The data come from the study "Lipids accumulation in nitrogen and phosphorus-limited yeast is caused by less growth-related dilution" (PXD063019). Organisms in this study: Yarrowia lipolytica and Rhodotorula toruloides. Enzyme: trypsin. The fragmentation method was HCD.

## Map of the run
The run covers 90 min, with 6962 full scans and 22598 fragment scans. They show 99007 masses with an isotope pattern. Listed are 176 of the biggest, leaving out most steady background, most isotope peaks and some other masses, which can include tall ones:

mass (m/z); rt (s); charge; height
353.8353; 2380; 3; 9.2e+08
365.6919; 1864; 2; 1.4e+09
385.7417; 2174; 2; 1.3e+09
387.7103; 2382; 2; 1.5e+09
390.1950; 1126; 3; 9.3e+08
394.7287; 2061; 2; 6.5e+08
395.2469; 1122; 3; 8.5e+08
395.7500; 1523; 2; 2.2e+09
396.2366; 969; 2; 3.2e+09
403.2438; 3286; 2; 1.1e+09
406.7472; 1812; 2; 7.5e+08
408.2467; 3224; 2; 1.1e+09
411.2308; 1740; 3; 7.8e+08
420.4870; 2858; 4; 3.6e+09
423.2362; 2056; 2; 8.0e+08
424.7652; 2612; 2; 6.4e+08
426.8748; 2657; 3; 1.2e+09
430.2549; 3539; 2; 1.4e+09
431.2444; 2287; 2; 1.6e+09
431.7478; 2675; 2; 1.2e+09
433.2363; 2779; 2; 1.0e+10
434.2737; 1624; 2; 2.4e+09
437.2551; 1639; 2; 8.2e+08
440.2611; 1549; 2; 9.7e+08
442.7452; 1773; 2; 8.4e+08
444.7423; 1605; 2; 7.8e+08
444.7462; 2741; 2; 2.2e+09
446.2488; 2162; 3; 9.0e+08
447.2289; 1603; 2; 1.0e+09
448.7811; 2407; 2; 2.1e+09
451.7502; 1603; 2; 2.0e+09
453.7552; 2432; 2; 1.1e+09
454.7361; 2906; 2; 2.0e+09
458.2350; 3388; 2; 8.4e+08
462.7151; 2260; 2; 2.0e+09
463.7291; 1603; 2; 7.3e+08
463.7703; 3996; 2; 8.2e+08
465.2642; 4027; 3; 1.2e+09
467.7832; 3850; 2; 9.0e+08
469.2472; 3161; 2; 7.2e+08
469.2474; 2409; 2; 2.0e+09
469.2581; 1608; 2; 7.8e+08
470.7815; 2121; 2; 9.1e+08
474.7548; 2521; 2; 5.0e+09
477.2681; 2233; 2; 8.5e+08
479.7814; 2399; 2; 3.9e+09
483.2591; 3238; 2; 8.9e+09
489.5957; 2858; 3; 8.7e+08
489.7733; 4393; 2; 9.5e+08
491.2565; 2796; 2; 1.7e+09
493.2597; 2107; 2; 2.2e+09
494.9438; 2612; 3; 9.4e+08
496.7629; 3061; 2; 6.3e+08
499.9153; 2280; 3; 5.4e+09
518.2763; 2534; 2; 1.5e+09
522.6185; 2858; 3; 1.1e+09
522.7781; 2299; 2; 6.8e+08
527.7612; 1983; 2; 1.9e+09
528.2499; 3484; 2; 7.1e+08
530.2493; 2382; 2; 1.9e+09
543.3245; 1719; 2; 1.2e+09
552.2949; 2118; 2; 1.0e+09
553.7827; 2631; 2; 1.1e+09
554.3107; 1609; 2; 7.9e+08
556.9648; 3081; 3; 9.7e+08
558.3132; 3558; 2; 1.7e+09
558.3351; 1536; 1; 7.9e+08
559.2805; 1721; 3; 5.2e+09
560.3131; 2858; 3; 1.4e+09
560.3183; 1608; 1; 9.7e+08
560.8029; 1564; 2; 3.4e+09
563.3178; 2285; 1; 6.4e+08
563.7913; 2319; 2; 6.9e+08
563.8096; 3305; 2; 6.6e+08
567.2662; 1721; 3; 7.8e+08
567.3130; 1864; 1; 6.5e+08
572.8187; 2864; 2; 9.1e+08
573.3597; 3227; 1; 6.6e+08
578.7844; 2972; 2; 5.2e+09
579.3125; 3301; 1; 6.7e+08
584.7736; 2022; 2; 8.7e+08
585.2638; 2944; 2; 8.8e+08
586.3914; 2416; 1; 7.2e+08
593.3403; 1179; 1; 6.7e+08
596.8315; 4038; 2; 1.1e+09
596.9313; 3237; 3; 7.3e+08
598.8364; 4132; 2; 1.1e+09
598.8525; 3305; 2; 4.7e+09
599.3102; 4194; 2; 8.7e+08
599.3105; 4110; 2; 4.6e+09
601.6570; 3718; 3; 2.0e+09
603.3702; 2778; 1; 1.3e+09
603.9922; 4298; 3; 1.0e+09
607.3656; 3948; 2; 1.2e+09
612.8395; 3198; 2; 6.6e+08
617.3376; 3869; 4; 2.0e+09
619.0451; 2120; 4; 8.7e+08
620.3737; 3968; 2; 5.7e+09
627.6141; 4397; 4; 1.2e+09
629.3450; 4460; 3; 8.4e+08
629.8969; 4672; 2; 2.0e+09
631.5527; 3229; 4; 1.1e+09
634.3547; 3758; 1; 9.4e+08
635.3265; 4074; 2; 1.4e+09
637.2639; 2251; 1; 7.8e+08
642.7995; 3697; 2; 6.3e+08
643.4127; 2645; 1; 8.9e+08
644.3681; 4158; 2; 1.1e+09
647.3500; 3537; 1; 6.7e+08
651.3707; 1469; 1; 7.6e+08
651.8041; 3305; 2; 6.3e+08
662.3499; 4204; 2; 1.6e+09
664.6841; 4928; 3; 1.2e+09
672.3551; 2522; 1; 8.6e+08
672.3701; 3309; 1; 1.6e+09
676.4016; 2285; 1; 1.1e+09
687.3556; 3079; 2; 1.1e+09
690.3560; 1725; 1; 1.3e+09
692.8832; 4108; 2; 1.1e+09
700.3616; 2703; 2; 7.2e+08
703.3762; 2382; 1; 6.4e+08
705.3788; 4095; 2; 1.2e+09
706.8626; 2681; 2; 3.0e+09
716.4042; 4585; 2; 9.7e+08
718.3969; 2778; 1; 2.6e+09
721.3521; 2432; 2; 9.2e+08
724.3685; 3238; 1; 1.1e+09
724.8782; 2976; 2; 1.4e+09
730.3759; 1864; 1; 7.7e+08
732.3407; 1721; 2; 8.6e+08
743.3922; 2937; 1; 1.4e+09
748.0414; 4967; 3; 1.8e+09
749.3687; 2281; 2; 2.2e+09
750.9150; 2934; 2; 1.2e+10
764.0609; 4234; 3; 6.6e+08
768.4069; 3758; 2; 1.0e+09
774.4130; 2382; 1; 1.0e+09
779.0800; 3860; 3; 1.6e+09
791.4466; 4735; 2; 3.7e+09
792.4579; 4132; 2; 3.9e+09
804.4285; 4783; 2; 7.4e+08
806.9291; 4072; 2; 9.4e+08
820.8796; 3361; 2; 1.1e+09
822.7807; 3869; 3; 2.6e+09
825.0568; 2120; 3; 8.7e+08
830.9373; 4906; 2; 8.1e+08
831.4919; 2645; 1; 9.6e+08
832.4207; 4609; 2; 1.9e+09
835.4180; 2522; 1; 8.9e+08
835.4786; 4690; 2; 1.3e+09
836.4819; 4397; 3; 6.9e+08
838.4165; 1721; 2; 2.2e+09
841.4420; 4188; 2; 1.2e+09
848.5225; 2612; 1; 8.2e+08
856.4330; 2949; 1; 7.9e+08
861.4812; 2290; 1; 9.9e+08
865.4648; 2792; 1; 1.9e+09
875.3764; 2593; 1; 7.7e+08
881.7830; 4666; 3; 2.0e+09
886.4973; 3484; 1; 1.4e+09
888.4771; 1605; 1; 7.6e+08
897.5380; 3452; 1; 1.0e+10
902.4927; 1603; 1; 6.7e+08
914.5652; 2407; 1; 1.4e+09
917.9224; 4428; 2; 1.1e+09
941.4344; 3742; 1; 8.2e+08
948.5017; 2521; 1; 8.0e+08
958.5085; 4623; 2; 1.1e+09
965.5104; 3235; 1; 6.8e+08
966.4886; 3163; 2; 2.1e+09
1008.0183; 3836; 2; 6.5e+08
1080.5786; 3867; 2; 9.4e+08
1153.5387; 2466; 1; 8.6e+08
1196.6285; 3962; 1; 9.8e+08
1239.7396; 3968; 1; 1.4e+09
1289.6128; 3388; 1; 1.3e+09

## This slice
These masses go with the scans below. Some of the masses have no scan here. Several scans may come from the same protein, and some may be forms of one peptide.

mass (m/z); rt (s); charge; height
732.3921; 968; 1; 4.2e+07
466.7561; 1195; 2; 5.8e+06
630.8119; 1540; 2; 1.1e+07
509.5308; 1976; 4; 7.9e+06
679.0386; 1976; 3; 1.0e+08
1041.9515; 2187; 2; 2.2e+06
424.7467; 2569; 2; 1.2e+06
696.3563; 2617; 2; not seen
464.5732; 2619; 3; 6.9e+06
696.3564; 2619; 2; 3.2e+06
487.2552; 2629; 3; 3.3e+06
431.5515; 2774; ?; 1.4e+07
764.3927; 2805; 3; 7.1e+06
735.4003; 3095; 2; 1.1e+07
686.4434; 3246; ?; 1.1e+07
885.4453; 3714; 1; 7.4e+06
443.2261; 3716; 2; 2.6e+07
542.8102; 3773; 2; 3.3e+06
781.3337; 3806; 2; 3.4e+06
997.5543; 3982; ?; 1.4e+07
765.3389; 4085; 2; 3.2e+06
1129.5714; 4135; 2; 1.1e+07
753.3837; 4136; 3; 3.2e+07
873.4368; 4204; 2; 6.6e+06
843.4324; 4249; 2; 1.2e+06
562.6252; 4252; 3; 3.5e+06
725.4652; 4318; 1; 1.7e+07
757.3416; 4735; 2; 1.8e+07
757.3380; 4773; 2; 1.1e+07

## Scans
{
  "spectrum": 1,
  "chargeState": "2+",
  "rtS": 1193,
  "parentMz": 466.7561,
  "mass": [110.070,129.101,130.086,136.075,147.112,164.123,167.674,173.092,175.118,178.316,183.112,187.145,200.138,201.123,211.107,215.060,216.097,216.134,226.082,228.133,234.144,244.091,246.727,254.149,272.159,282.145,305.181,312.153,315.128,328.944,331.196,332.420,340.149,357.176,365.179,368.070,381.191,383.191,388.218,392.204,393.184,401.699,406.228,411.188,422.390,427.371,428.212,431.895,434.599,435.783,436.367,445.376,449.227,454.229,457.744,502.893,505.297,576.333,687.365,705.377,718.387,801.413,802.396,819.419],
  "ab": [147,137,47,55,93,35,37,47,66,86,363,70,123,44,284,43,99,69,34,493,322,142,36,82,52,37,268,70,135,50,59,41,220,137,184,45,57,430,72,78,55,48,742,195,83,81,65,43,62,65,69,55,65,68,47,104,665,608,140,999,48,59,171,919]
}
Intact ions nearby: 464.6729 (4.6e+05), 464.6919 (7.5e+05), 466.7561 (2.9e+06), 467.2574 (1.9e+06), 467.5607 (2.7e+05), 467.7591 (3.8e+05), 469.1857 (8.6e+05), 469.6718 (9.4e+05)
Sequence: LNEAVTASK (secure, 99%)
Source protein: Proteophosphoglycan ppg4 (FGENESH: predicted gene_1.732, A0A0K3CCI4)
Annotation: 129.101 -> y1-18, 130.086 -> y1-17, 147.112 -> y1, 173.092 -> internal TA, 183.112 -> internal VT-18, 200.138 -> a2, 201.123 -> internal VT, 211.107 -> b2-17, 216.097 -> internal NE-28, 216.134 -> y2-18, 226.082 -> internal NE-18, 228.133 -> b2, 234.144 -> y2, 244.091 -> internal NE, 254.149 -> internal AVT-18, 272.159 -> internal AVT, 305.181 -> y3, 315.128 -> internal NEA, 340.149 -> b3-17, 357.176 -> b3, 388.218 -> y4-18, 401.699 -> y8-17^2+, 406.228 -> y4, 411.188 -> b4-17, 428.212 -> b4, 505.297 -> y5, 576.333 -> y6, 687.365 -> y7-18, 705.377 -> y7, 801.413 -> y8-18, 802.396 -> y8-17, 819.419 -> y8

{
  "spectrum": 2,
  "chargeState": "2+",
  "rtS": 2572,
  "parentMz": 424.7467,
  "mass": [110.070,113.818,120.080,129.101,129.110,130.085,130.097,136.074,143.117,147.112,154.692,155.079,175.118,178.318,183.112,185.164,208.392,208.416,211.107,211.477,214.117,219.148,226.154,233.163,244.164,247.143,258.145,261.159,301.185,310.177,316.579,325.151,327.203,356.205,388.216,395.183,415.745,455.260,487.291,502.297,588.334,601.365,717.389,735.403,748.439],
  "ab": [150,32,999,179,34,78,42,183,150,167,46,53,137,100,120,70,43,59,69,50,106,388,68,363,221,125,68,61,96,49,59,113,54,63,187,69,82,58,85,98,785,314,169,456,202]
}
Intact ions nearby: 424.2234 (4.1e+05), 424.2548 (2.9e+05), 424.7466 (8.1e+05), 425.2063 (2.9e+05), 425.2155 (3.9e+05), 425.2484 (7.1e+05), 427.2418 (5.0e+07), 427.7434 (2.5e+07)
Sequence: none found

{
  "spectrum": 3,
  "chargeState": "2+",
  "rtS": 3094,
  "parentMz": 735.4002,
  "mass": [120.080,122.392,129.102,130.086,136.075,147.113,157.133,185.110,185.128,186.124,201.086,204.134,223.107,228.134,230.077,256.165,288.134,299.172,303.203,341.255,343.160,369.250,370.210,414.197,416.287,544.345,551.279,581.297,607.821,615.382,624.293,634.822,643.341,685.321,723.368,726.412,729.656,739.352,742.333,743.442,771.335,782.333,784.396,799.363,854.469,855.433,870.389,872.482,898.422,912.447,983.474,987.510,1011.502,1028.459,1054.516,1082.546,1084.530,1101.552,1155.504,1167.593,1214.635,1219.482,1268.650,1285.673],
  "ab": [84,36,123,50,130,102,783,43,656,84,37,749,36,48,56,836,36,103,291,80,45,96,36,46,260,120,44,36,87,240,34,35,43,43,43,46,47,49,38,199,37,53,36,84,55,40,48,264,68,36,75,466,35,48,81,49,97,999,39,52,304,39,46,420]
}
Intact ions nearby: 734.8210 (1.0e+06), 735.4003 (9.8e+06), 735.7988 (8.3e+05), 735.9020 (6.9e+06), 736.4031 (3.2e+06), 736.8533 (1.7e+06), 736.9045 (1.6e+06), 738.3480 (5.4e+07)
Sequence: AIALNDEQAQLVGK (secure, 99%)
Source protein: Proteophosphoglycan ppg4 (FGENESH: predicted gene_1.732, A0A0K3CCI4)
Annotation: 129.102 -> y1-18, 130.086 -> y1-17, 147.113 -> y1, 157.133 -> a2, 185.128 -> b2, 186.124 -> y2-18, 204.134 -> y2, 228.134 -> internal LN, 230.077 -> internal ND, 256.165 -> b3, 299.172 -> internal ALN, 303.203 -> y3, 341.255 -> a4, 343.160 -> internal LND, 369.250 -> b4, 414.197 -> internal ALND, 416.287 -> y4, 544.345 -> y5, 551.279 -> y10^2+, 581.297 -> b6-17, 607.821 -> y11^2+, 615.382 -> y6, 634.822 -> y12-17^2+, 643.341 -> y12^2+, 726.412 -> y7-17, 743.442 -> y7, 854.469 -> y8-18, 872.482 -> y8, 987.510 -> y9, 1054.516 -> b10, 1084.530 -> y10-17, 1101.552 -> y10, 1167.593 -> b11, 1214.635 -> y11, 1268.650 -> y12-17, 1285.673 -> y12

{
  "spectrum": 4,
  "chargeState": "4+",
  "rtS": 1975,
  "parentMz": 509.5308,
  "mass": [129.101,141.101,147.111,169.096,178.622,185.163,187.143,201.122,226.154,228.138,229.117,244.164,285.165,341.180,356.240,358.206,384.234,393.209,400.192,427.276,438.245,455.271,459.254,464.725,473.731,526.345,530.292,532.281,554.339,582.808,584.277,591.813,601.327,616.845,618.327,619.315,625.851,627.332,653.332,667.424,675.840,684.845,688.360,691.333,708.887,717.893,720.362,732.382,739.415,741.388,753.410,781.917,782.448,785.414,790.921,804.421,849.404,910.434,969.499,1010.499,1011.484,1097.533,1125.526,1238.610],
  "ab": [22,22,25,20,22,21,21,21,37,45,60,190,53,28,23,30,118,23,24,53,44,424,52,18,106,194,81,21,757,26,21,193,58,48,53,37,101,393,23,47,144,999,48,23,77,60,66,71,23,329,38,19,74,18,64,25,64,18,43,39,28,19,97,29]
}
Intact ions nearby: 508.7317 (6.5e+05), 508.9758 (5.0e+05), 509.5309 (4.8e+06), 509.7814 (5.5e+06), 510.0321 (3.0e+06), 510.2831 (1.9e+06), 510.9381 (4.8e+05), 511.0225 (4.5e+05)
Sequence: RQVAVLDAGRPSPSAATNPK (secure, 99%)
Source protein: FGENESH: predicted gene_5.20 protein (FGENESH: predicted gene_5.20, A0A0K3CA34)
Annotation: 129.101 -> y1-18, 147.111 -> y1, 201.122 -> internal LD-28, 226.154 -> y2-18, 228.138 -> b4^2+, 229.117 -> internal LD, 244.164 -> y2, 285.165 -> b2, 341.180 -> y3-17, 356.240 -> a3, 358.206 -> y3, 384.234 -> b3, 393.209 -> y8^2+, 400.192 -> internal DAGR, 427.276 -> a4, 438.245 -> b4-17, 455.271 -> b4, 459.254 -> y4, 526.345 -> a5, 530.292 -> y5, 554.339 -> b5, 582.808 -> y12-18^2+, 591.813 -> y12^2+, 601.327 -> y6, 616.845 -> b12-18^2+, 618.327 -> y13-18^2+, 625.851 -> b12^2+, 627.332 -> y13^2+, 667.424 -> b6, 675.840 -> y14-18^2+, 684.845 -> y14^2+, 688.360 -> y7, 708.887 -> b14-18^2+, 717.893 -> b14^2+, 732.382 -> y15-18^2+, 741.388 -> y15^2+, 753.410 -> b15^2+, 781.917 -> y16-18^2+, 782.448 -> b7, 785.414 -> y8, 790.921 -> y16^2+, 969.499 -> y10

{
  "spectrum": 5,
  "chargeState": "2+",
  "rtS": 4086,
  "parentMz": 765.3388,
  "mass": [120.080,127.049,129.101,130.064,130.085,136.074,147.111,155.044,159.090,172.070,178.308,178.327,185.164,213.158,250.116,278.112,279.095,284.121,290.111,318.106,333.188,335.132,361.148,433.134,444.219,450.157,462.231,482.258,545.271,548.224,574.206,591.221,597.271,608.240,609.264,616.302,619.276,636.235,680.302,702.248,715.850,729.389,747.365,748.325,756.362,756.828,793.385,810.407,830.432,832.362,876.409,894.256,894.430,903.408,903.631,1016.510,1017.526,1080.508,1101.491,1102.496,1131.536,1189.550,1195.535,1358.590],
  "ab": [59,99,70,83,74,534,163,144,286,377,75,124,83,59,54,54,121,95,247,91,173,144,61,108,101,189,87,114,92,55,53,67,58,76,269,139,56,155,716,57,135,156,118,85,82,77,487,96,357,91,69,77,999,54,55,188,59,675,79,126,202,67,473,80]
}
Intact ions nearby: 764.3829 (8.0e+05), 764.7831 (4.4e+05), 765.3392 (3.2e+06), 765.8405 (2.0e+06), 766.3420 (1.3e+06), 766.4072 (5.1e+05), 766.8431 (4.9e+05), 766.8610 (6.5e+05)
Sequence: GNYDWTIAM[Oxidation]EWK (secure, 99%)
Source protein: Carboxypeptidase (AAT19DRAFT_15894, A0A2T0A546)
Annotation: 129.101 -> y1-18, 130.085 -> y1-17, 136.074 -> imm Y, 147.111 -> y1, 155.044 -> b2-17, 159.090 -> imm W, 172.070 -> b2, 250.116 -> internal NY-28, 278.112 -> internal NY, 279.095 -> internal YD, 318.106 -> b3-17, 333.188 -> y2, 335.132 -> b3, 433.134 -> b4-17, 444.219 -> y3-18, 450.157 -> b4, 462.231 -> y3, 608.240 -> a5, 609.264 -> y4, 616.302 -> y5-64, 636.235 -> b5, 680.302 -> y5, 729.389 -> y6-64, 793.385 -> y6, 830.432 -> y7-64, 832.362 -> b7-18, 894.430 -> y7, 1016.510 -> y8-64, 1080.508 -> y8, 1131.536 -> y9-64, 1195.535 -> y9, 1358.590 -> y10

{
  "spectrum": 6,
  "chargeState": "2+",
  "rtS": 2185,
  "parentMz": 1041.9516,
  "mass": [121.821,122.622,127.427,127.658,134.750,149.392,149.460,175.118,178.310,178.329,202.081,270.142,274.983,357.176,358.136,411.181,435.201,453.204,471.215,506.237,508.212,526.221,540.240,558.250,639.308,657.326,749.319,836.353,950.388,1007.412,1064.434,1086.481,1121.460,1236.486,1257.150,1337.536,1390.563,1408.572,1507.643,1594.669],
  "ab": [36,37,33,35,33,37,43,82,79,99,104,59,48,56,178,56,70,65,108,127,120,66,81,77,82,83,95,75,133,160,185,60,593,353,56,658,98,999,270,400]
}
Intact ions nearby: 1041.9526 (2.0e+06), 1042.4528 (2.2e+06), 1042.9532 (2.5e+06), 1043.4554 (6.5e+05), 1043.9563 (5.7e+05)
Sequence: NSSSLSVATDGGGGGSGGEAMER (secure, 99%)
Source protein: non-specific serine/threonine protein kinase (FGENESH: predicted gene_11.295, A0A0K3CLW8)
Annotation: 175.118 -> y1, 202.081 -> b2, 358.136 -> b4-18, 435.201 -> y3, 471.215 -> b5-18, 506.237 -> y4, 558.250 -> b6-18, 657.326 -> b7-18, 749.319 -> y7, 836.353 -> y8, 950.388 -> y10, 1007.412 -> y11, 1064.434 -> y12, 1121.460 -> y13, 1236.486 -> y14, 1337.536 -> y15, 1390.563 -> y16-18, 1408.572 -> y16, 1507.643 -> y17, 1594.669 -> y18

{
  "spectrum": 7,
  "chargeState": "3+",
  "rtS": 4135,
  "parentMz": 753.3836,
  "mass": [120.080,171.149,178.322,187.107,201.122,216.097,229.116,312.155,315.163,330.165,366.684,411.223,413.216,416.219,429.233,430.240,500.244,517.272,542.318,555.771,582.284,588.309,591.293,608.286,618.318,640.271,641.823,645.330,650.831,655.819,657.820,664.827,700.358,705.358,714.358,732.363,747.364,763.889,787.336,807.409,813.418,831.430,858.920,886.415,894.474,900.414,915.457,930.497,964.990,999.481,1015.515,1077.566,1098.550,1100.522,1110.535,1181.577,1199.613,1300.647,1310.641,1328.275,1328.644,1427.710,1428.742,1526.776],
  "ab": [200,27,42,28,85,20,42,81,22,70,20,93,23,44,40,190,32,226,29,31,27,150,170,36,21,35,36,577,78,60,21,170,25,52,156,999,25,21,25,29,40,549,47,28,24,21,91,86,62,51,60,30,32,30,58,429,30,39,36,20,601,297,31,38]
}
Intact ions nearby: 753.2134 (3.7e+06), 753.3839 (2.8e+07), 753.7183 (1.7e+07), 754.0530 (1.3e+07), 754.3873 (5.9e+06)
Sequence: DLTVLSQHTDAFVVSGASPTGR (secure, 99%)
Source protein: Proteophosphoglycan 5 (FGENESH: predicted gene_12.139, A0A0K3CMB9)
Annotation: 120.080 -> imm F, 187.107 -> internal VS, 201.122 -> a2, 216.097 -> internal SQ, 229.116 -> b2, 312.155 -> b3-18, 315.163 -> internal VSGA, 330.165 -> b3, 366.684 -> y8^2+, 411.223 -> b4-18, 413.216 -> y4-17, 416.219 -> y9^2+, 429.233 -> b4, 430.240 -> y4, 500.244 -> y5-17, 517.272 -> y5, 542.318 -> b5, 555.771 -> b10^2+, 582.284 -> b11-18^2+, 588.309 -> y6, 591.293 -> b11^2+, 645.330 -> y7, 655.819 -> b12-18^2+, 664.827 -> b12^2+, 705.358 -> b13-18^2+, 714.358 -> b13^2+, 732.363 -> y8, 763.889 -> b14^2+, 807.409 -> b15^2+, 813.418 -> y9-18, 831.430 -> y9, 858.920 -> y17^2+, 894.474 -> b8, 915.457 -> y18^2+, 930.497 -> y10, 964.990 -> y19^2+, 1015.515 -> y20^2+, 1077.566 -> y11, 1110.535 -> b10, 1181.577 -> b11, 1300.647 -> a12, 1310.641 -> b12-18, 1328.644 -> b12, 1427.710 -> b13, 1526.776 -> b14

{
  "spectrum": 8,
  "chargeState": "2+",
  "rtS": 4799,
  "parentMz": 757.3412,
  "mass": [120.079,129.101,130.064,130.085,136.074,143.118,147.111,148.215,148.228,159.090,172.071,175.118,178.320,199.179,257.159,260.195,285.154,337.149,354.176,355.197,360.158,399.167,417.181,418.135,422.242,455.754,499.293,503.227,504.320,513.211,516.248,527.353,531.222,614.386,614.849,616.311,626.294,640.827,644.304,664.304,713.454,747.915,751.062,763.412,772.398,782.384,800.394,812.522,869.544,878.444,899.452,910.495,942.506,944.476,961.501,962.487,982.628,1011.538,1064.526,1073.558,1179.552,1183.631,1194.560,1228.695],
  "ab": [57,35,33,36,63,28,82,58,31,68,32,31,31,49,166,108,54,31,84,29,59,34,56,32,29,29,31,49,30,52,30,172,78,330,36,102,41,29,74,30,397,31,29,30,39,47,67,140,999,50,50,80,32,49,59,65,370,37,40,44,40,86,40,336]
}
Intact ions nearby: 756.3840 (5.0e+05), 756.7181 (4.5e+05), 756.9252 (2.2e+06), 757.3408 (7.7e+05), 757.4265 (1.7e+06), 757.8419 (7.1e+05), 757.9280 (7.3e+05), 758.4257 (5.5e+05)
Compared with scan 5, this peptide measures about 16.00 Da lighter. Recurring here: scan 5's b2 and y1. Shifted by that mass: that scan's y5 to 664.304, y7 to 878.444, y8 to 1064.526, y9 to 1179.552.
Sequence: GNYDWTIAMEWK (probable, 90%)
Source protein: Carboxypeptidase (AAT19DRAFT_15894, A0A2T0A546)
Annotation: 129.101 -> y1-18, 130.085 -> y1-17, 136.074 -> imm Y, 147.111 -> y1, 159.090 -> imm W, 172.071 -> b2, 664.304 -> y5, 878.444 -> y7, 1064.526 -> y8, 1179.552 -> y9

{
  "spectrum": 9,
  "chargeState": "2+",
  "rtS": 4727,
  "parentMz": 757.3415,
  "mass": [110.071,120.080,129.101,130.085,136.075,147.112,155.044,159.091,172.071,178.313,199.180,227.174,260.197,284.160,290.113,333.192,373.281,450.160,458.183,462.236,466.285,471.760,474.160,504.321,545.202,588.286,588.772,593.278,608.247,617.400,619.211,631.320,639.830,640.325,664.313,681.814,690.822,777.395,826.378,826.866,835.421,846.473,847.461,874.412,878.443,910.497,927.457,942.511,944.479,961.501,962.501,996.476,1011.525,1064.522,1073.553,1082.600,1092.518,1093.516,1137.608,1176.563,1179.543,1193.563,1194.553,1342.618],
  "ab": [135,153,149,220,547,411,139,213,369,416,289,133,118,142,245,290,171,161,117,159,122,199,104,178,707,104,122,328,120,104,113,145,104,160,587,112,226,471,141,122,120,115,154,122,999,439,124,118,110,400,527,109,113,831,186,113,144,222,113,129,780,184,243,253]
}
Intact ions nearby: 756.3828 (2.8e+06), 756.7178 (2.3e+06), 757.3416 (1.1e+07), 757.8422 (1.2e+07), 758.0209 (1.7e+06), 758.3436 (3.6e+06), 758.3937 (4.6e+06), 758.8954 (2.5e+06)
The same precursor as scan 8. The peaks in common include scan 8's b2, y1, y5, y7, y8 and y9.
Sequence: GNYDWTIAMEWK (secure, 99%)
Source protein: Carboxypeptidase (AAT19DRAFT_15894, A0A2T0A546)
Annotation: 129.101 -> y1-18, 130.085 -> y1-17, 136.075 -> imm Y, 147.112 -> y1, 155.044 -> b2-17, 159.091 -> imm W, 172.071 -> b2, 333.192 -> y2, 450.160 -> b4, 462.236 -> y3, 593.278 -> y4, 619.211 -> b5-17, 664.313 -> y5, 777.395 -> y6, 878.443 -> y7, 1064.522 -> y8, 1179.543 -> y9, 1342.618 -> y10

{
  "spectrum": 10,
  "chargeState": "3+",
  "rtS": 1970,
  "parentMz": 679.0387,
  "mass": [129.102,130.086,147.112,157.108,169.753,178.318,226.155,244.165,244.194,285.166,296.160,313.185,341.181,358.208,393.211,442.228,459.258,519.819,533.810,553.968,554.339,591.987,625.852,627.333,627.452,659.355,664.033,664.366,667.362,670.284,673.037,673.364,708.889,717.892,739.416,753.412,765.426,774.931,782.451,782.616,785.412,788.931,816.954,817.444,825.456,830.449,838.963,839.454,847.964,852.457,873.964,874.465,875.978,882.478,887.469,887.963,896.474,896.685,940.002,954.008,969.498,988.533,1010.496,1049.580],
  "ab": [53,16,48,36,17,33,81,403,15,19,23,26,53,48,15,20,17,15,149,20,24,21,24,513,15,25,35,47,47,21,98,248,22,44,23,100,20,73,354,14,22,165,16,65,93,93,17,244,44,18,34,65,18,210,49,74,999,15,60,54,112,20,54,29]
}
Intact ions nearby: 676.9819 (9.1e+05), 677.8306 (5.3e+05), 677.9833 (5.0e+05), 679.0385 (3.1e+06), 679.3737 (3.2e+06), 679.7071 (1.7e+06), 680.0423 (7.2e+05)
Same neutral mass as scan 4, at another charge and at about the same time. The peaks in common include scan 4's y1, y2, y3, y4, y8, y8^2+, y10 and y13^2+.
Sequence: RQVAVLDAGRPSPSAATNPK (secure, 99%)
Source protein: FGENESH: predicted gene_5.20 protein (FGENESH: predicted gene_5.20, A0A0K3CA34)
Annotation: 129.102 -> y1-18, 130.086 -> y1-17, 147.112 -> y1, 226.155 -> y2-18, 244.165 -> y2, 285.166 -> b2, 341.181 -> y3-17, 358.208 -> y3, 393.211 -> y8^2+, 442.228 -> y4-17, 459.258 -> y4, 533.810 -> b10^2+, 554.339 -> b5, 625.852 -> b12^2+, 627.333 -> y13^2+, 673.037 -> precursor-18^3+, 673.364 -> precursor-17^3+, 708.889 -> b14-18^2+, 717.892 -> b14^2+, 753.412 -> b15^2+, 765.426 -> b7-17, 782.451 -> b7, 785.412 -> y8, 788.931 -> b16^2+, 830.449 -> b17-18^2+, 839.454 -> b17^2+, 875.978 -> y18^2+, 887.469 -> b18-18^2+, 887.963 -> b18-17^2+, 896.474 -> b18^2+, 940.002 -> y19^2+, 969.498 -> y10, 1049.580 -> b10-17

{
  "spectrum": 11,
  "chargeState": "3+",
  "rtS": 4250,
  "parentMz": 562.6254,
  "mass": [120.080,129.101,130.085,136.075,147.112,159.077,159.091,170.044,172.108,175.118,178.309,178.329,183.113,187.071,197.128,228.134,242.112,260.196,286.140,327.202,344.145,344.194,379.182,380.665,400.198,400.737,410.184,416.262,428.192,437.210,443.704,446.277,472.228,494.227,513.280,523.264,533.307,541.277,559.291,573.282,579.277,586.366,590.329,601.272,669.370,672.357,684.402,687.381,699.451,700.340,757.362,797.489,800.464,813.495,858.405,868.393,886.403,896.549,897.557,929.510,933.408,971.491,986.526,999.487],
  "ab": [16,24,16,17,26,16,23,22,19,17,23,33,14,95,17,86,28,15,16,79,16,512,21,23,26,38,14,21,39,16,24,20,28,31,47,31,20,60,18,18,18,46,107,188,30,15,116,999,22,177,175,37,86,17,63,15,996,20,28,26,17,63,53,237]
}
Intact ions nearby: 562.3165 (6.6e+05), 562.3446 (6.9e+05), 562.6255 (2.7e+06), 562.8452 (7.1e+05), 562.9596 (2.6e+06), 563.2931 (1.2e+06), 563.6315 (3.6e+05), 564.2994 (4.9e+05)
Sequence: RWEEVGELPGSWLK (secure, 99%)
Source protein: Proteophosphoglycan ppg4 (FGENESH: predicted gene_1.732, A0A0K3CCI4)
Annotation: 129.101 -> y1-18, 130.085 -> y1-17, 147.112 -> y1, 159.077 -> internal GE-28, 159.091 -> imm W, 187.071 -> internal GE, 242.112 -> internal PGS, 260.196 -> y2, 286.140 -> internal EVG, 344.194 -> y6^2+, 379.182 -> b6^2+, 400.737 -> y7^2+, 428.192 -> internal PGSW, 443.704 -> b7^2+, 446.277 -> y3, 472.228 -> b3, 533.307 -> y4, 541.277 -> internal PGSWL, 590.329 -> y5, 601.272 -> b4, 669.370 -> y6-18, 687.381 -> y6, 700.340 -> b5, 757.362 -> b6, 800.464 -> y7, 858.405 -> a7, 868.393 -> b7-18, 886.403 -> b7, 929.510 -> y8, 971.491 -> a8, 986.526 -> y9, 999.487 -> b8

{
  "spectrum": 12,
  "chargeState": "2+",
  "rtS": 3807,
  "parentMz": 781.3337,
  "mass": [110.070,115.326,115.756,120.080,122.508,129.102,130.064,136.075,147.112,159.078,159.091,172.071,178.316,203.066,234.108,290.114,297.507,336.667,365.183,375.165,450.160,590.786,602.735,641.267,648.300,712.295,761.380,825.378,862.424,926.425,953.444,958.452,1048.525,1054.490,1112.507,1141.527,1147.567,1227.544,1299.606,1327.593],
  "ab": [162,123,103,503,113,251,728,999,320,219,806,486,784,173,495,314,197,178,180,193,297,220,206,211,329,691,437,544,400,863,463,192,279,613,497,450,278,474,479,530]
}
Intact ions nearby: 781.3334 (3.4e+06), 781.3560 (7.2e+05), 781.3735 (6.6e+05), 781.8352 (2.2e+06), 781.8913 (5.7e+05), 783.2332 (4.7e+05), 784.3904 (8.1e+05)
Against scan 5, this peptide measures about 31.99 Da heavier. The peaks in common include scan 5's b2, b4 and y1. Moved by the same mass: scan 5's y2 to 365.183, y4 to 641.267, y5 to 712.295, y6 to 825.378, y7 to 926.425.
Sequence: GNYDWTIAM[Oxidation]EW[Dioxidation]K (probable, 90%)
Source protein: Carboxypeptidase (AAT19DRAFT_15894, A0A2T0A546)
Annotation: 129.102 -> y1-18, 136.075 -> imm Y, 147.112 -> y1, 159.091 -> imm W, 172.071 -> b2, 365.183 -> y2, 450.160 -> b4, 641.267 -> y4, 648.300 -> y5-64, 712.295 -> y5, 761.380 -> y6-64, 825.378 -> y6, 862.424 -> y7-64, 926.425 -> y7, 1112.507 -> y8, 1227.544 -> y9

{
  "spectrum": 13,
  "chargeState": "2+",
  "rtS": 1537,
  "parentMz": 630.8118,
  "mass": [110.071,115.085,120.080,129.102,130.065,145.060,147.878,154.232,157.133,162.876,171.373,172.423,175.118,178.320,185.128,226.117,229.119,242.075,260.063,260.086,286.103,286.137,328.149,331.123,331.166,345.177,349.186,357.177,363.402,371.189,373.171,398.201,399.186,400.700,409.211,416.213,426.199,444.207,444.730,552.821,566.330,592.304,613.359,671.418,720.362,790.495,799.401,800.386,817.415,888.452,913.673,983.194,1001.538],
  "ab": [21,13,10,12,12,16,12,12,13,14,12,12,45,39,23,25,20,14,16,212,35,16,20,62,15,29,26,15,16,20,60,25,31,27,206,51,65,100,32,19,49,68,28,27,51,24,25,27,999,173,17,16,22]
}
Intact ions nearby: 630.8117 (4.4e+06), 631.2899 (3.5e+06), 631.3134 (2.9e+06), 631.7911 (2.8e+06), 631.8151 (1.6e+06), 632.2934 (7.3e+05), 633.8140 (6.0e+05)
Sequence: SGDLAPQGSVSSR (secure, 99%)
Source protein: non-specific serine/threonine protein kinase (FGENESH: predicted gene_9.472, A0A0K3CLD7)
Annotation: 145.060 -> b2, 157.133 -> internal LA-28, 175.118 -> y1, 185.128 -> internal LA, 226.117 -> internal PQ, 229.119 -> internal DL, 242.075 -> b3-18, 260.086 -> b3, 286.137 -> internal GDL, 345.177 -> a4, 349.186 -> y3, 357.177 -> internal GDLA, 373.171 -> b4, 400.700 -> y8-17^2+, 409.211 -> y8^2+, 416.213 -> a5, 426.199 -> b5-18, 444.207 -> b5, 444.730 -> y9^2+, 592.304 -> y6, 720.362 -> y7, 799.401 -> y8-18, 800.386 -> y8-17, 817.415 -> y8, 888.452 -> y9, 1001.538 -> y10

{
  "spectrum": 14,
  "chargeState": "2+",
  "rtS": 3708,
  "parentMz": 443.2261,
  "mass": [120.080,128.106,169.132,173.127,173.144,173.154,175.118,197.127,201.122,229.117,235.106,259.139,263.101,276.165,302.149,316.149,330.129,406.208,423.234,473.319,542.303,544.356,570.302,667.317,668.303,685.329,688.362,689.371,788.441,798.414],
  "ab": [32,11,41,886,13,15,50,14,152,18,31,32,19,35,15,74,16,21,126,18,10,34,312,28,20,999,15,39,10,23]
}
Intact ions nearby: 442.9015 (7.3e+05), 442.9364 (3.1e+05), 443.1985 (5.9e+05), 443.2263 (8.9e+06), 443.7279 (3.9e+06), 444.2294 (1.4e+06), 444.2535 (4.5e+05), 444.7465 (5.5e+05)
Sequence: SLDFFTR (secure, 99%)
Source protein: Carboxypeptidase (AAT19DRAFT_15894, A0A2T0A546)
Annotation: 120.080 -> imm F, 173.127 -> a2, 175.118 -> y1, 201.122 -> b2, 229.117 -> internal LD, 235.106 -> internal DF-28, 259.139 -> y2-17, 263.101 -> internal DF, 276.165 -> y2, 316.149 -> b3, 406.208 -> y3-17, 423.234 -> y3, 570.302 -> y4, 667.317 -> y5-18, 668.303 -> y5-17, 685.329 -> y5, 798.414 -> y6

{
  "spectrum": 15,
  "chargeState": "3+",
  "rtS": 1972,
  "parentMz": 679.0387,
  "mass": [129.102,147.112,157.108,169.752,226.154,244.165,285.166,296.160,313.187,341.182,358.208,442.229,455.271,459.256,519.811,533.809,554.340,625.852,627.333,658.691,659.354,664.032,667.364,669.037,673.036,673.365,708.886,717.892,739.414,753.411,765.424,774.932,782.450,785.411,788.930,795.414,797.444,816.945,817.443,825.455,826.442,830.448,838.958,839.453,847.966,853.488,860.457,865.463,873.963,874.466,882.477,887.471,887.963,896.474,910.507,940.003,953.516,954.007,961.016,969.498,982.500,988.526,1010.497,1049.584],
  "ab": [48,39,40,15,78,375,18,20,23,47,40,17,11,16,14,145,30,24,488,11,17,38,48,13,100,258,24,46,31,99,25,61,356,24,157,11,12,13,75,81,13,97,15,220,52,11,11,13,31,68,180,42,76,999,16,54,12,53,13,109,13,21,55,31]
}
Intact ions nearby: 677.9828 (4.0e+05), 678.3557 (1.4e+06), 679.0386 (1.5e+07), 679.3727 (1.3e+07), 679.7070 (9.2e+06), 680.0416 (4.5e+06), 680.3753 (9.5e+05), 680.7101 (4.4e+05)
The same precursor as scan 10 and at about the same time. The peaks in common include scan 10's y1, y2, y3, y4, y8, y10, y13^2+ and y19^2+.
Sequence: RQVAVLDAGRPSPSAATNPK (secure, 99%)
Source protein: FGENESH: predicted gene_5.20 protein (FGENESH: predicted gene_5.20, A0A0K3CA34)
Annotation: 129.102 -> y1-18, 147.112 -> y1, 226.154 -> y2-18, 244.165 -> y2, 285.166 -> b2, 341.182 -> y3-17, 358.208 -> y3, 442.229 -> y4-17, 455.271 -> b4, 459.256 -> y4, 533.809 -> b10^2+, 554.340 -> b5, 625.852 -> b12^2+, 627.333 -> y13^2+, 673.036 -> precursor-18^3+, 673.365 -> precursor-17^3+, 708.886 -> b14-18^2+, 717.892 -> b14^2+, 753.411 -> b15^2+, 765.424 -> b7-17, 782.450 -> b7, 785.411 -> y8, 788.930 -> b16^2+, 826.442 -> y17^2+, 830.448 -> b17-18^2+, 839.453 -> b17^2+, 853.488 -> b8, 887.471 -> b18-18^2+, 887.963 -> b18-17^2+, 896.474 -> b18^2+, 910.507 -> b9, 940.003 -> y19^2+, 969.498 -> y10, 1049.584 -> b10-17

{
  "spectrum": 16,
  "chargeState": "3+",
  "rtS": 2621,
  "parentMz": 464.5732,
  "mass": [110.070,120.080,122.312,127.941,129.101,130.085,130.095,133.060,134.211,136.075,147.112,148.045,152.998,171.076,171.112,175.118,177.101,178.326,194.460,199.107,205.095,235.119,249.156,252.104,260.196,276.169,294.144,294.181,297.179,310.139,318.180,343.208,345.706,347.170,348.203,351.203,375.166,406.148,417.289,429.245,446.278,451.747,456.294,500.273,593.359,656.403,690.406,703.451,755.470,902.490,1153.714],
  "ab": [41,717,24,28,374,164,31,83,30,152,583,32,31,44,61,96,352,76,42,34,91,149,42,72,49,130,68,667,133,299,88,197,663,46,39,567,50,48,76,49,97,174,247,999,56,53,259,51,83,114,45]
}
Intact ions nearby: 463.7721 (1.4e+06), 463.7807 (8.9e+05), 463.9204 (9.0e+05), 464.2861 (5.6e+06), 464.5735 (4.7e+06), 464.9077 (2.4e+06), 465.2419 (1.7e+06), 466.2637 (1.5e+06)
Sequence: GFTSPPDPHIPAR (secure, 99%)
Source protein: non-specific serine/threonine protein kinase (FGENESH: predicted gene_9.472, A0A0K3CLD7)
Annotation: 110.070 -> imm H, 120.080 -> imm F, 175.118 -> y1, 177.101 -> a2, 205.095 -> b2, 235.119 -> internal PH, 297.179 -> y5^2+, 310.139 -> internal PPD, 343.208 -> y3, 345.706 -> y6^2+, 348.203 -> internal PHI, 375.166 -> b4-18, 451.747 -> y8^2+, 456.294 -> y4, 500.273 -> y9^2+, 593.359 -> y5, 690.406 -> y6, 902.490 -> y8

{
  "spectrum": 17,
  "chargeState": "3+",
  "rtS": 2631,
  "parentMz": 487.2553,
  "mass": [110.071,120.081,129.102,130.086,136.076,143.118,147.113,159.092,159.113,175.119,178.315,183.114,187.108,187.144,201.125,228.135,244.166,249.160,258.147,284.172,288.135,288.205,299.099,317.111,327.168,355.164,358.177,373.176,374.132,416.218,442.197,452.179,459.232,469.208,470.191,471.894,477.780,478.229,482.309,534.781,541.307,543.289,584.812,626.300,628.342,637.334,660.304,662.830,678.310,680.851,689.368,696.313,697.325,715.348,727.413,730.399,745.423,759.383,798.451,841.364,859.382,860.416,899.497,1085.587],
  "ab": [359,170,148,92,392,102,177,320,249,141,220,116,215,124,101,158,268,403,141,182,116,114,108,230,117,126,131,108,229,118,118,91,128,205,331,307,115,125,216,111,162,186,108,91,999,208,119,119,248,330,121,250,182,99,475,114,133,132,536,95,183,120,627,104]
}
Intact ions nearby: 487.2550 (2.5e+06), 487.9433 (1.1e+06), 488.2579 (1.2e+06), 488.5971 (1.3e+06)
Sequence: VSSTWTAVSSAVHK (secure, 99%)
Source protein: Proteophosphoglycan ppg4 (FGENESH: predicted gene_1.732, A0A0K3CCI4)
Annotation: 110.071 -> imm H, 129.102 -> y1-18, 130.086 -> y1-17, 147.113 -> y1, 159.092 -> imm W, 159.113 -> a2, 187.108 -> b2, 258.147 -> internal AVS, 284.172 -> y2, 288.135 -> internal TW, 534.781 -> y10-17^2+, 541.307 -> y5, 543.289 -> y10^2+, 584.812 -> y11-18^2+, 628.342 -> y6, 637.334 -> y12^2+, 680.851 -> y13^2+, 715.348 -> b7-18, 727.413 -> y7, 798.451 -> y8, 899.497 -> y9, 1085.587 -> y10

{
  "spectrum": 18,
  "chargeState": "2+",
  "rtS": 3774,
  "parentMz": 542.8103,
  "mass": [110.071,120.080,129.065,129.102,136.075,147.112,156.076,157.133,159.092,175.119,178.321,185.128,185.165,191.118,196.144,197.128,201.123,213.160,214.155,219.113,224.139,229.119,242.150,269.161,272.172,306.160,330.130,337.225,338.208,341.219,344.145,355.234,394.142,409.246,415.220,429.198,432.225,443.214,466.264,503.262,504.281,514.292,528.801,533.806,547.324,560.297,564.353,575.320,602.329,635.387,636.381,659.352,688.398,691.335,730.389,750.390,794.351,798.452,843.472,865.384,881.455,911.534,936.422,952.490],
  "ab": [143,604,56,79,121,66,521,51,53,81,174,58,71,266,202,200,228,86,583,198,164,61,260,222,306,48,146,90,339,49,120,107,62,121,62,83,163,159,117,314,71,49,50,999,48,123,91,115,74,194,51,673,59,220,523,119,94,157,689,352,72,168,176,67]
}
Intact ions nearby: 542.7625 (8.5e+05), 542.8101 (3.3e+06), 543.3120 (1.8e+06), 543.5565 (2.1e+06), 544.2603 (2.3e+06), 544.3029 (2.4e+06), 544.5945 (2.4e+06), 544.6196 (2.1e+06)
Sequence: QILAGVAYLH (secure, 99%)
Source protein: non-specific serine/threonine protein kinase (FGENESH: predicted gene_11.295, A0A0K3CLW8)
Annotation: 110.071 -> imm H, 129.065 -> internal AG, 136.075 -> imm Y, 156.076 -> y1, 157.133 -> internal LA-28, 185.128 -> internal LA, 214.155 -> a2, 224.139 -> b2-18, 242.150 -> b2, 269.161 -> y2, 337.225 -> b3-18, 338.208 -> b3-17, 341.219 -> internal LAGV, 355.234 -> b3, 409.246 -> b4-17, 432.225 -> y3, 466.264 -> b5-17, 503.262 -> y4, 533.806 -> precursor-18^2+, 564.353 -> b6-18, 602.329 -> y5, 635.387 -> b7-18, 659.352 -> y6, 730.389 -> y7, 798.452 -> b8-18, 843.472 -> y8, 911.534 -> b9-18

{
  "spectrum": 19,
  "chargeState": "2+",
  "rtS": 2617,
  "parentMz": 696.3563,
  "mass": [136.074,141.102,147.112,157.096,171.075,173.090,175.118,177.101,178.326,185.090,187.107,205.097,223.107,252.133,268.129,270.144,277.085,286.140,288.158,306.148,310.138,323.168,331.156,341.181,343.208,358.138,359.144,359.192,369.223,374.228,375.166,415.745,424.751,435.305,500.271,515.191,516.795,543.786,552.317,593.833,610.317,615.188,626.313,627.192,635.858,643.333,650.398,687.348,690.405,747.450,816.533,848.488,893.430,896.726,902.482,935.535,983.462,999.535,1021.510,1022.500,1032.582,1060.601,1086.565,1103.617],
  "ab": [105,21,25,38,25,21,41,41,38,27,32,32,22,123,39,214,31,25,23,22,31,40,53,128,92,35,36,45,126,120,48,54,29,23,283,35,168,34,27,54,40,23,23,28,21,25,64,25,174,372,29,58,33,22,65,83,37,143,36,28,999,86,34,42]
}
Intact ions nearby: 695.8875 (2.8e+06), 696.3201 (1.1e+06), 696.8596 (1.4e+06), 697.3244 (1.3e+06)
The same neutral mass as scan 16, at another charge and at about the same time. Shared peaks include scan 16's b2, y1, y3, y6, y8 and y9^2+.
Sequence: GFTSPPDPHIPAR (secure, 99%)
Source protein: non-specific serine/threonine protein kinase (FGENESH: predicted gene_9.472, A0A0K3CLD7)
Annotation: 175.118 -> y1, 177.101 -> a2, 205.097 -> b2, 268.129 -> internal TSP-18, 286.140 -> internal TSP, 306.148 -> b3, 310.138 -> internal PPD, 343.208 -> y3, 375.166 -> b4-18, 500.271 -> y9^2+, 543.786 -> y10^2+, 687.348 -> precursor-18^2+, 690.405 -> y6, 902.482 -> y8, 999.535 -> y9, 1086.565 -> y10

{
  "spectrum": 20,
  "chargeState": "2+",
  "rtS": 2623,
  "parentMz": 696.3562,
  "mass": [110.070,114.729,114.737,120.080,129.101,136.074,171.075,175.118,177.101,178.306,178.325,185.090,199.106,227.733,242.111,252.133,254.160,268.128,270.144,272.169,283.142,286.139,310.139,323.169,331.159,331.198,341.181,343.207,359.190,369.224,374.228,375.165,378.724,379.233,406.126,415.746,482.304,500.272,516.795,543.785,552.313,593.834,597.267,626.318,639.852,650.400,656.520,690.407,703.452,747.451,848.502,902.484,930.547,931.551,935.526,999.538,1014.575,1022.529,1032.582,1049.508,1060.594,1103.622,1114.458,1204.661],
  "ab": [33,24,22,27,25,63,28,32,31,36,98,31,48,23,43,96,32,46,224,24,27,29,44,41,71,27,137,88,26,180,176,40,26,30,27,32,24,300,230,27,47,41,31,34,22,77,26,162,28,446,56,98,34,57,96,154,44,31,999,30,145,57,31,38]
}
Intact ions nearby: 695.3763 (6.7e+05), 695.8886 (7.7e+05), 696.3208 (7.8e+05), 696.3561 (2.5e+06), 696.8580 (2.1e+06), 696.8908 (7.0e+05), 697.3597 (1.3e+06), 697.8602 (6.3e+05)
Same neutral mass as scan 16, in a different charge state and at about the same time. The peaks in common include that scan's y1, y3, y6, y8 and y9^2+.
Sequence: GFTSPPDPHIPAR (secure, 98%)
Source protein: non-specific serine/threonine protein kinase (FGENESH: predicted gene_9.472, A0A0K3CLD7)
Annotation: 110.070 -> imm H, 120.080 -> imm F, 175.118 -> y1, 177.101 -> a2, 343.207 -> y3, 375.165 -> b4-18, 500.272 -> y9^2+, 543.785 -> y10^2+, 690.407 -> y6, 902.484 -> y8, 999.538 -> y9, 1049.508 -> b10

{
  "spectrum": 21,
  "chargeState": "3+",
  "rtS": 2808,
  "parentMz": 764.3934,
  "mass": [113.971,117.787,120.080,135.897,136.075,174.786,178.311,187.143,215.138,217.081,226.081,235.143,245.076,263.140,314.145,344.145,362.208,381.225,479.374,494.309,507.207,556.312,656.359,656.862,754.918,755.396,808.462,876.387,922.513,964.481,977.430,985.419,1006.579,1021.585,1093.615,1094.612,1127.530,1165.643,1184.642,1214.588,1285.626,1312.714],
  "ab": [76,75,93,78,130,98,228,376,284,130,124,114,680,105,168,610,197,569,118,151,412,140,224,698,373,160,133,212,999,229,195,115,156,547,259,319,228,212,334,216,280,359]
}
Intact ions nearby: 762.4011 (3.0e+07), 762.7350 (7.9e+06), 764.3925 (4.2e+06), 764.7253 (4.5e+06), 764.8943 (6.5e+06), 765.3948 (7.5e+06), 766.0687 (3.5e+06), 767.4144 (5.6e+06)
Sequence: no peptide assigned

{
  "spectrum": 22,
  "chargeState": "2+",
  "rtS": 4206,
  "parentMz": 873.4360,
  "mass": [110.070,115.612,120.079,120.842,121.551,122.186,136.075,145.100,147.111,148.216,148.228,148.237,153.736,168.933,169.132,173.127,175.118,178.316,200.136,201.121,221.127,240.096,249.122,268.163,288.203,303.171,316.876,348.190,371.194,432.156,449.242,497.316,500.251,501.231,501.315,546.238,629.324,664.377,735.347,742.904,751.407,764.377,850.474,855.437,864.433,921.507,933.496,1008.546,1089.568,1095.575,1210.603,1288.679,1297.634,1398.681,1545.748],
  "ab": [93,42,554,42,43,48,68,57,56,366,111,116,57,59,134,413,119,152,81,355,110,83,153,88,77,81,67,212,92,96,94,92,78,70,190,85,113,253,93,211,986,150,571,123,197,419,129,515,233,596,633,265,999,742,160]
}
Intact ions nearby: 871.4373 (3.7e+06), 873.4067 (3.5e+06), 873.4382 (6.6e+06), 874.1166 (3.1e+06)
Sequence: SLFTSDSSAVSYNVLR (secure, 99%)
Source protein: Proteophosphoglycan 5 (FGENESH: predicted gene_12.139, A0A0K3CMB9)
Annotation: 120.079 -> imm F, 136.075 -> imm Y, 173.127 -> a2, 175.118 -> y1, 201.121 -> b2, 221.127 -> internal FT-28, 249.122 -> internal FT, 288.203 -> y2, 348.190 -> b3, 449.242 -> b4, 501.315 -> y4, 664.377 -> y5, 751.407 -> y6, 764.377 -> y14-18^2+, 850.474 -> y7, 864.433 -> precursor-18^2+, 921.507 -> y8, 1008.546 -> y9, 1095.575 -> y10, 1210.603 -> y11, 1297.634 -> y12, 1398.681 -> y13, 1545.748 -> y14

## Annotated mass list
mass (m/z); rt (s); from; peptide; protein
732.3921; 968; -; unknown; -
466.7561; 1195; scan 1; LNEAVTASK; Proteophosphoglycan ppg4 (A0A0K3CCI4)
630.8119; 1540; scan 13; SGDLAPQGSVSSR; non-specific serine/threonine protein kinase (A0A0K3CLD7)
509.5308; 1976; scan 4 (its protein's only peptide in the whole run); RQVAVLDAGRPSPSAATNPK; FGENESH: predicted gene_5.20 protein (A0A0K3CA34) (rests on one peptide)
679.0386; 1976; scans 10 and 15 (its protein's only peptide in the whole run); RQVAVLDAGRPSPSAATNPK; FGENESH: predicted gene_5.20 protein (A0A0K3CA34) (rests on one peptide)
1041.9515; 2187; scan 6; NSSSLSVATDGGGGGSGGEAMER; non-specific serine/threonine protein kinase (A0A0K3CLW8)
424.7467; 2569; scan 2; unknown; -
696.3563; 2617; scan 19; GFTSPPDPHIPAR; non-specific serine/threonine protein kinase (A0A0K3CLD7)
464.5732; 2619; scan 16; GFTSPPDPHIPAR; non-specific serine/threonine protein kinase (A0A0K3CLD7)
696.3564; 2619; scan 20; GFTSPPDPHIPAR; non-specific serine/threonine protein kinase (A0A0K3CLD7)
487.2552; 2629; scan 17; VSSTWTAVSSAVHK; Proteophosphoglycan ppg4 (A0A0K3CCI4)
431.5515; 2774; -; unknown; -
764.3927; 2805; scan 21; unknown; -
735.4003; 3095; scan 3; AIALNDEQAQLVGK; Proteophosphoglycan ppg4 (A0A0K3CCI4)
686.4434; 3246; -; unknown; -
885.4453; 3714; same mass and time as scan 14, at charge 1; SLDFFTR; Carboxypeptidase (A0A2T0A546)
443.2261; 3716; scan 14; SLDFFTR; Carboxypeptidase (A0A2T0A546)
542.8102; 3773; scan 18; QILAGVAYLH; non-specific serine/threonine protein kinase (A0A0K3CLW8)
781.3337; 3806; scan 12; GNYDWTIAM[Oxidation]EW[Dioxidation]K; Carboxypeptidase (A0A2T0A546)
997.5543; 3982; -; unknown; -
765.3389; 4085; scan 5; GNYDWTIAM[Oxidation]EWK; Carboxypeptidase (A0A2T0A546)
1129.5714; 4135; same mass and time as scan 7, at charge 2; DLTVLSQHTDAFVVSGASPTGR; Proteophosphoglycan 5 (A0A0K3CMB9)
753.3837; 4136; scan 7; DLTVLSQHTDAFVVSGASPTGR; Proteophosphoglycan 5 (A0A0K3CMB9)
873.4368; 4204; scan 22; SLFTSDSSAVSYNVLR; Proteophosphoglycan 5 (A0A0K3CMB9)
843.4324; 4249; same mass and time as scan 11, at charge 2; RWEEVGELPGSWLK; Proteophosphoglycan ppg4 (A0A0K3CCI4)
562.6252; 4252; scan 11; RWEEVGELPGSWLK; Proteophosphoglycan ppg4 (A0A0K3CCI4)
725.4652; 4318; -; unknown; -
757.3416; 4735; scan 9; GNYDWTIAMEWK; Carboxypeptidase (A0A2T0A546)
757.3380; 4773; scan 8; GNYDWTIAMEWK; Carboxypeptidase (A0A2T0A546)

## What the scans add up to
- Scans 1, 3, 11 and 17: 4 peptides of Proteophosphoglycan ppg4 (FGENESH: predicted gene_1.732, A0A0K3CCI4). These scans cover residues 64-77, 225-238, 886-899 and 1535-1543 of its 1587 residues.
- Scans 5, 8, 9, 12 and 14: 2 peptides of Carboxypeptidase (AAT19DRAFT_15894, A0A2T0A546). These scans cover residues 497-508 and 563-569 of its 577 residues.
- Scans 6 and 18: 2 peptides of non-specific serine/threonine protein kinase (FGENESH: predicted gene_11.295, A0A0K3CLW8). These scans cover residues 300-322 and 571-580 of its 750 residues.
- Scans 7 and 22: 2 peptides of Proteophosphoglycan 5 (FGENESH: predicted gene_12.139, A0A0K3CMB9). These scans cover residues 432-447 and 509-530 of its 574 residues.
- Scans 13, 16, 19 and 20: 2 peptides of non-specific serine/threonine protein kinase (FGENESH: predicted gene_9.472, A0A0K3CLD7). These scans cover residues 524-536 and 845-857 of its 1627 residues.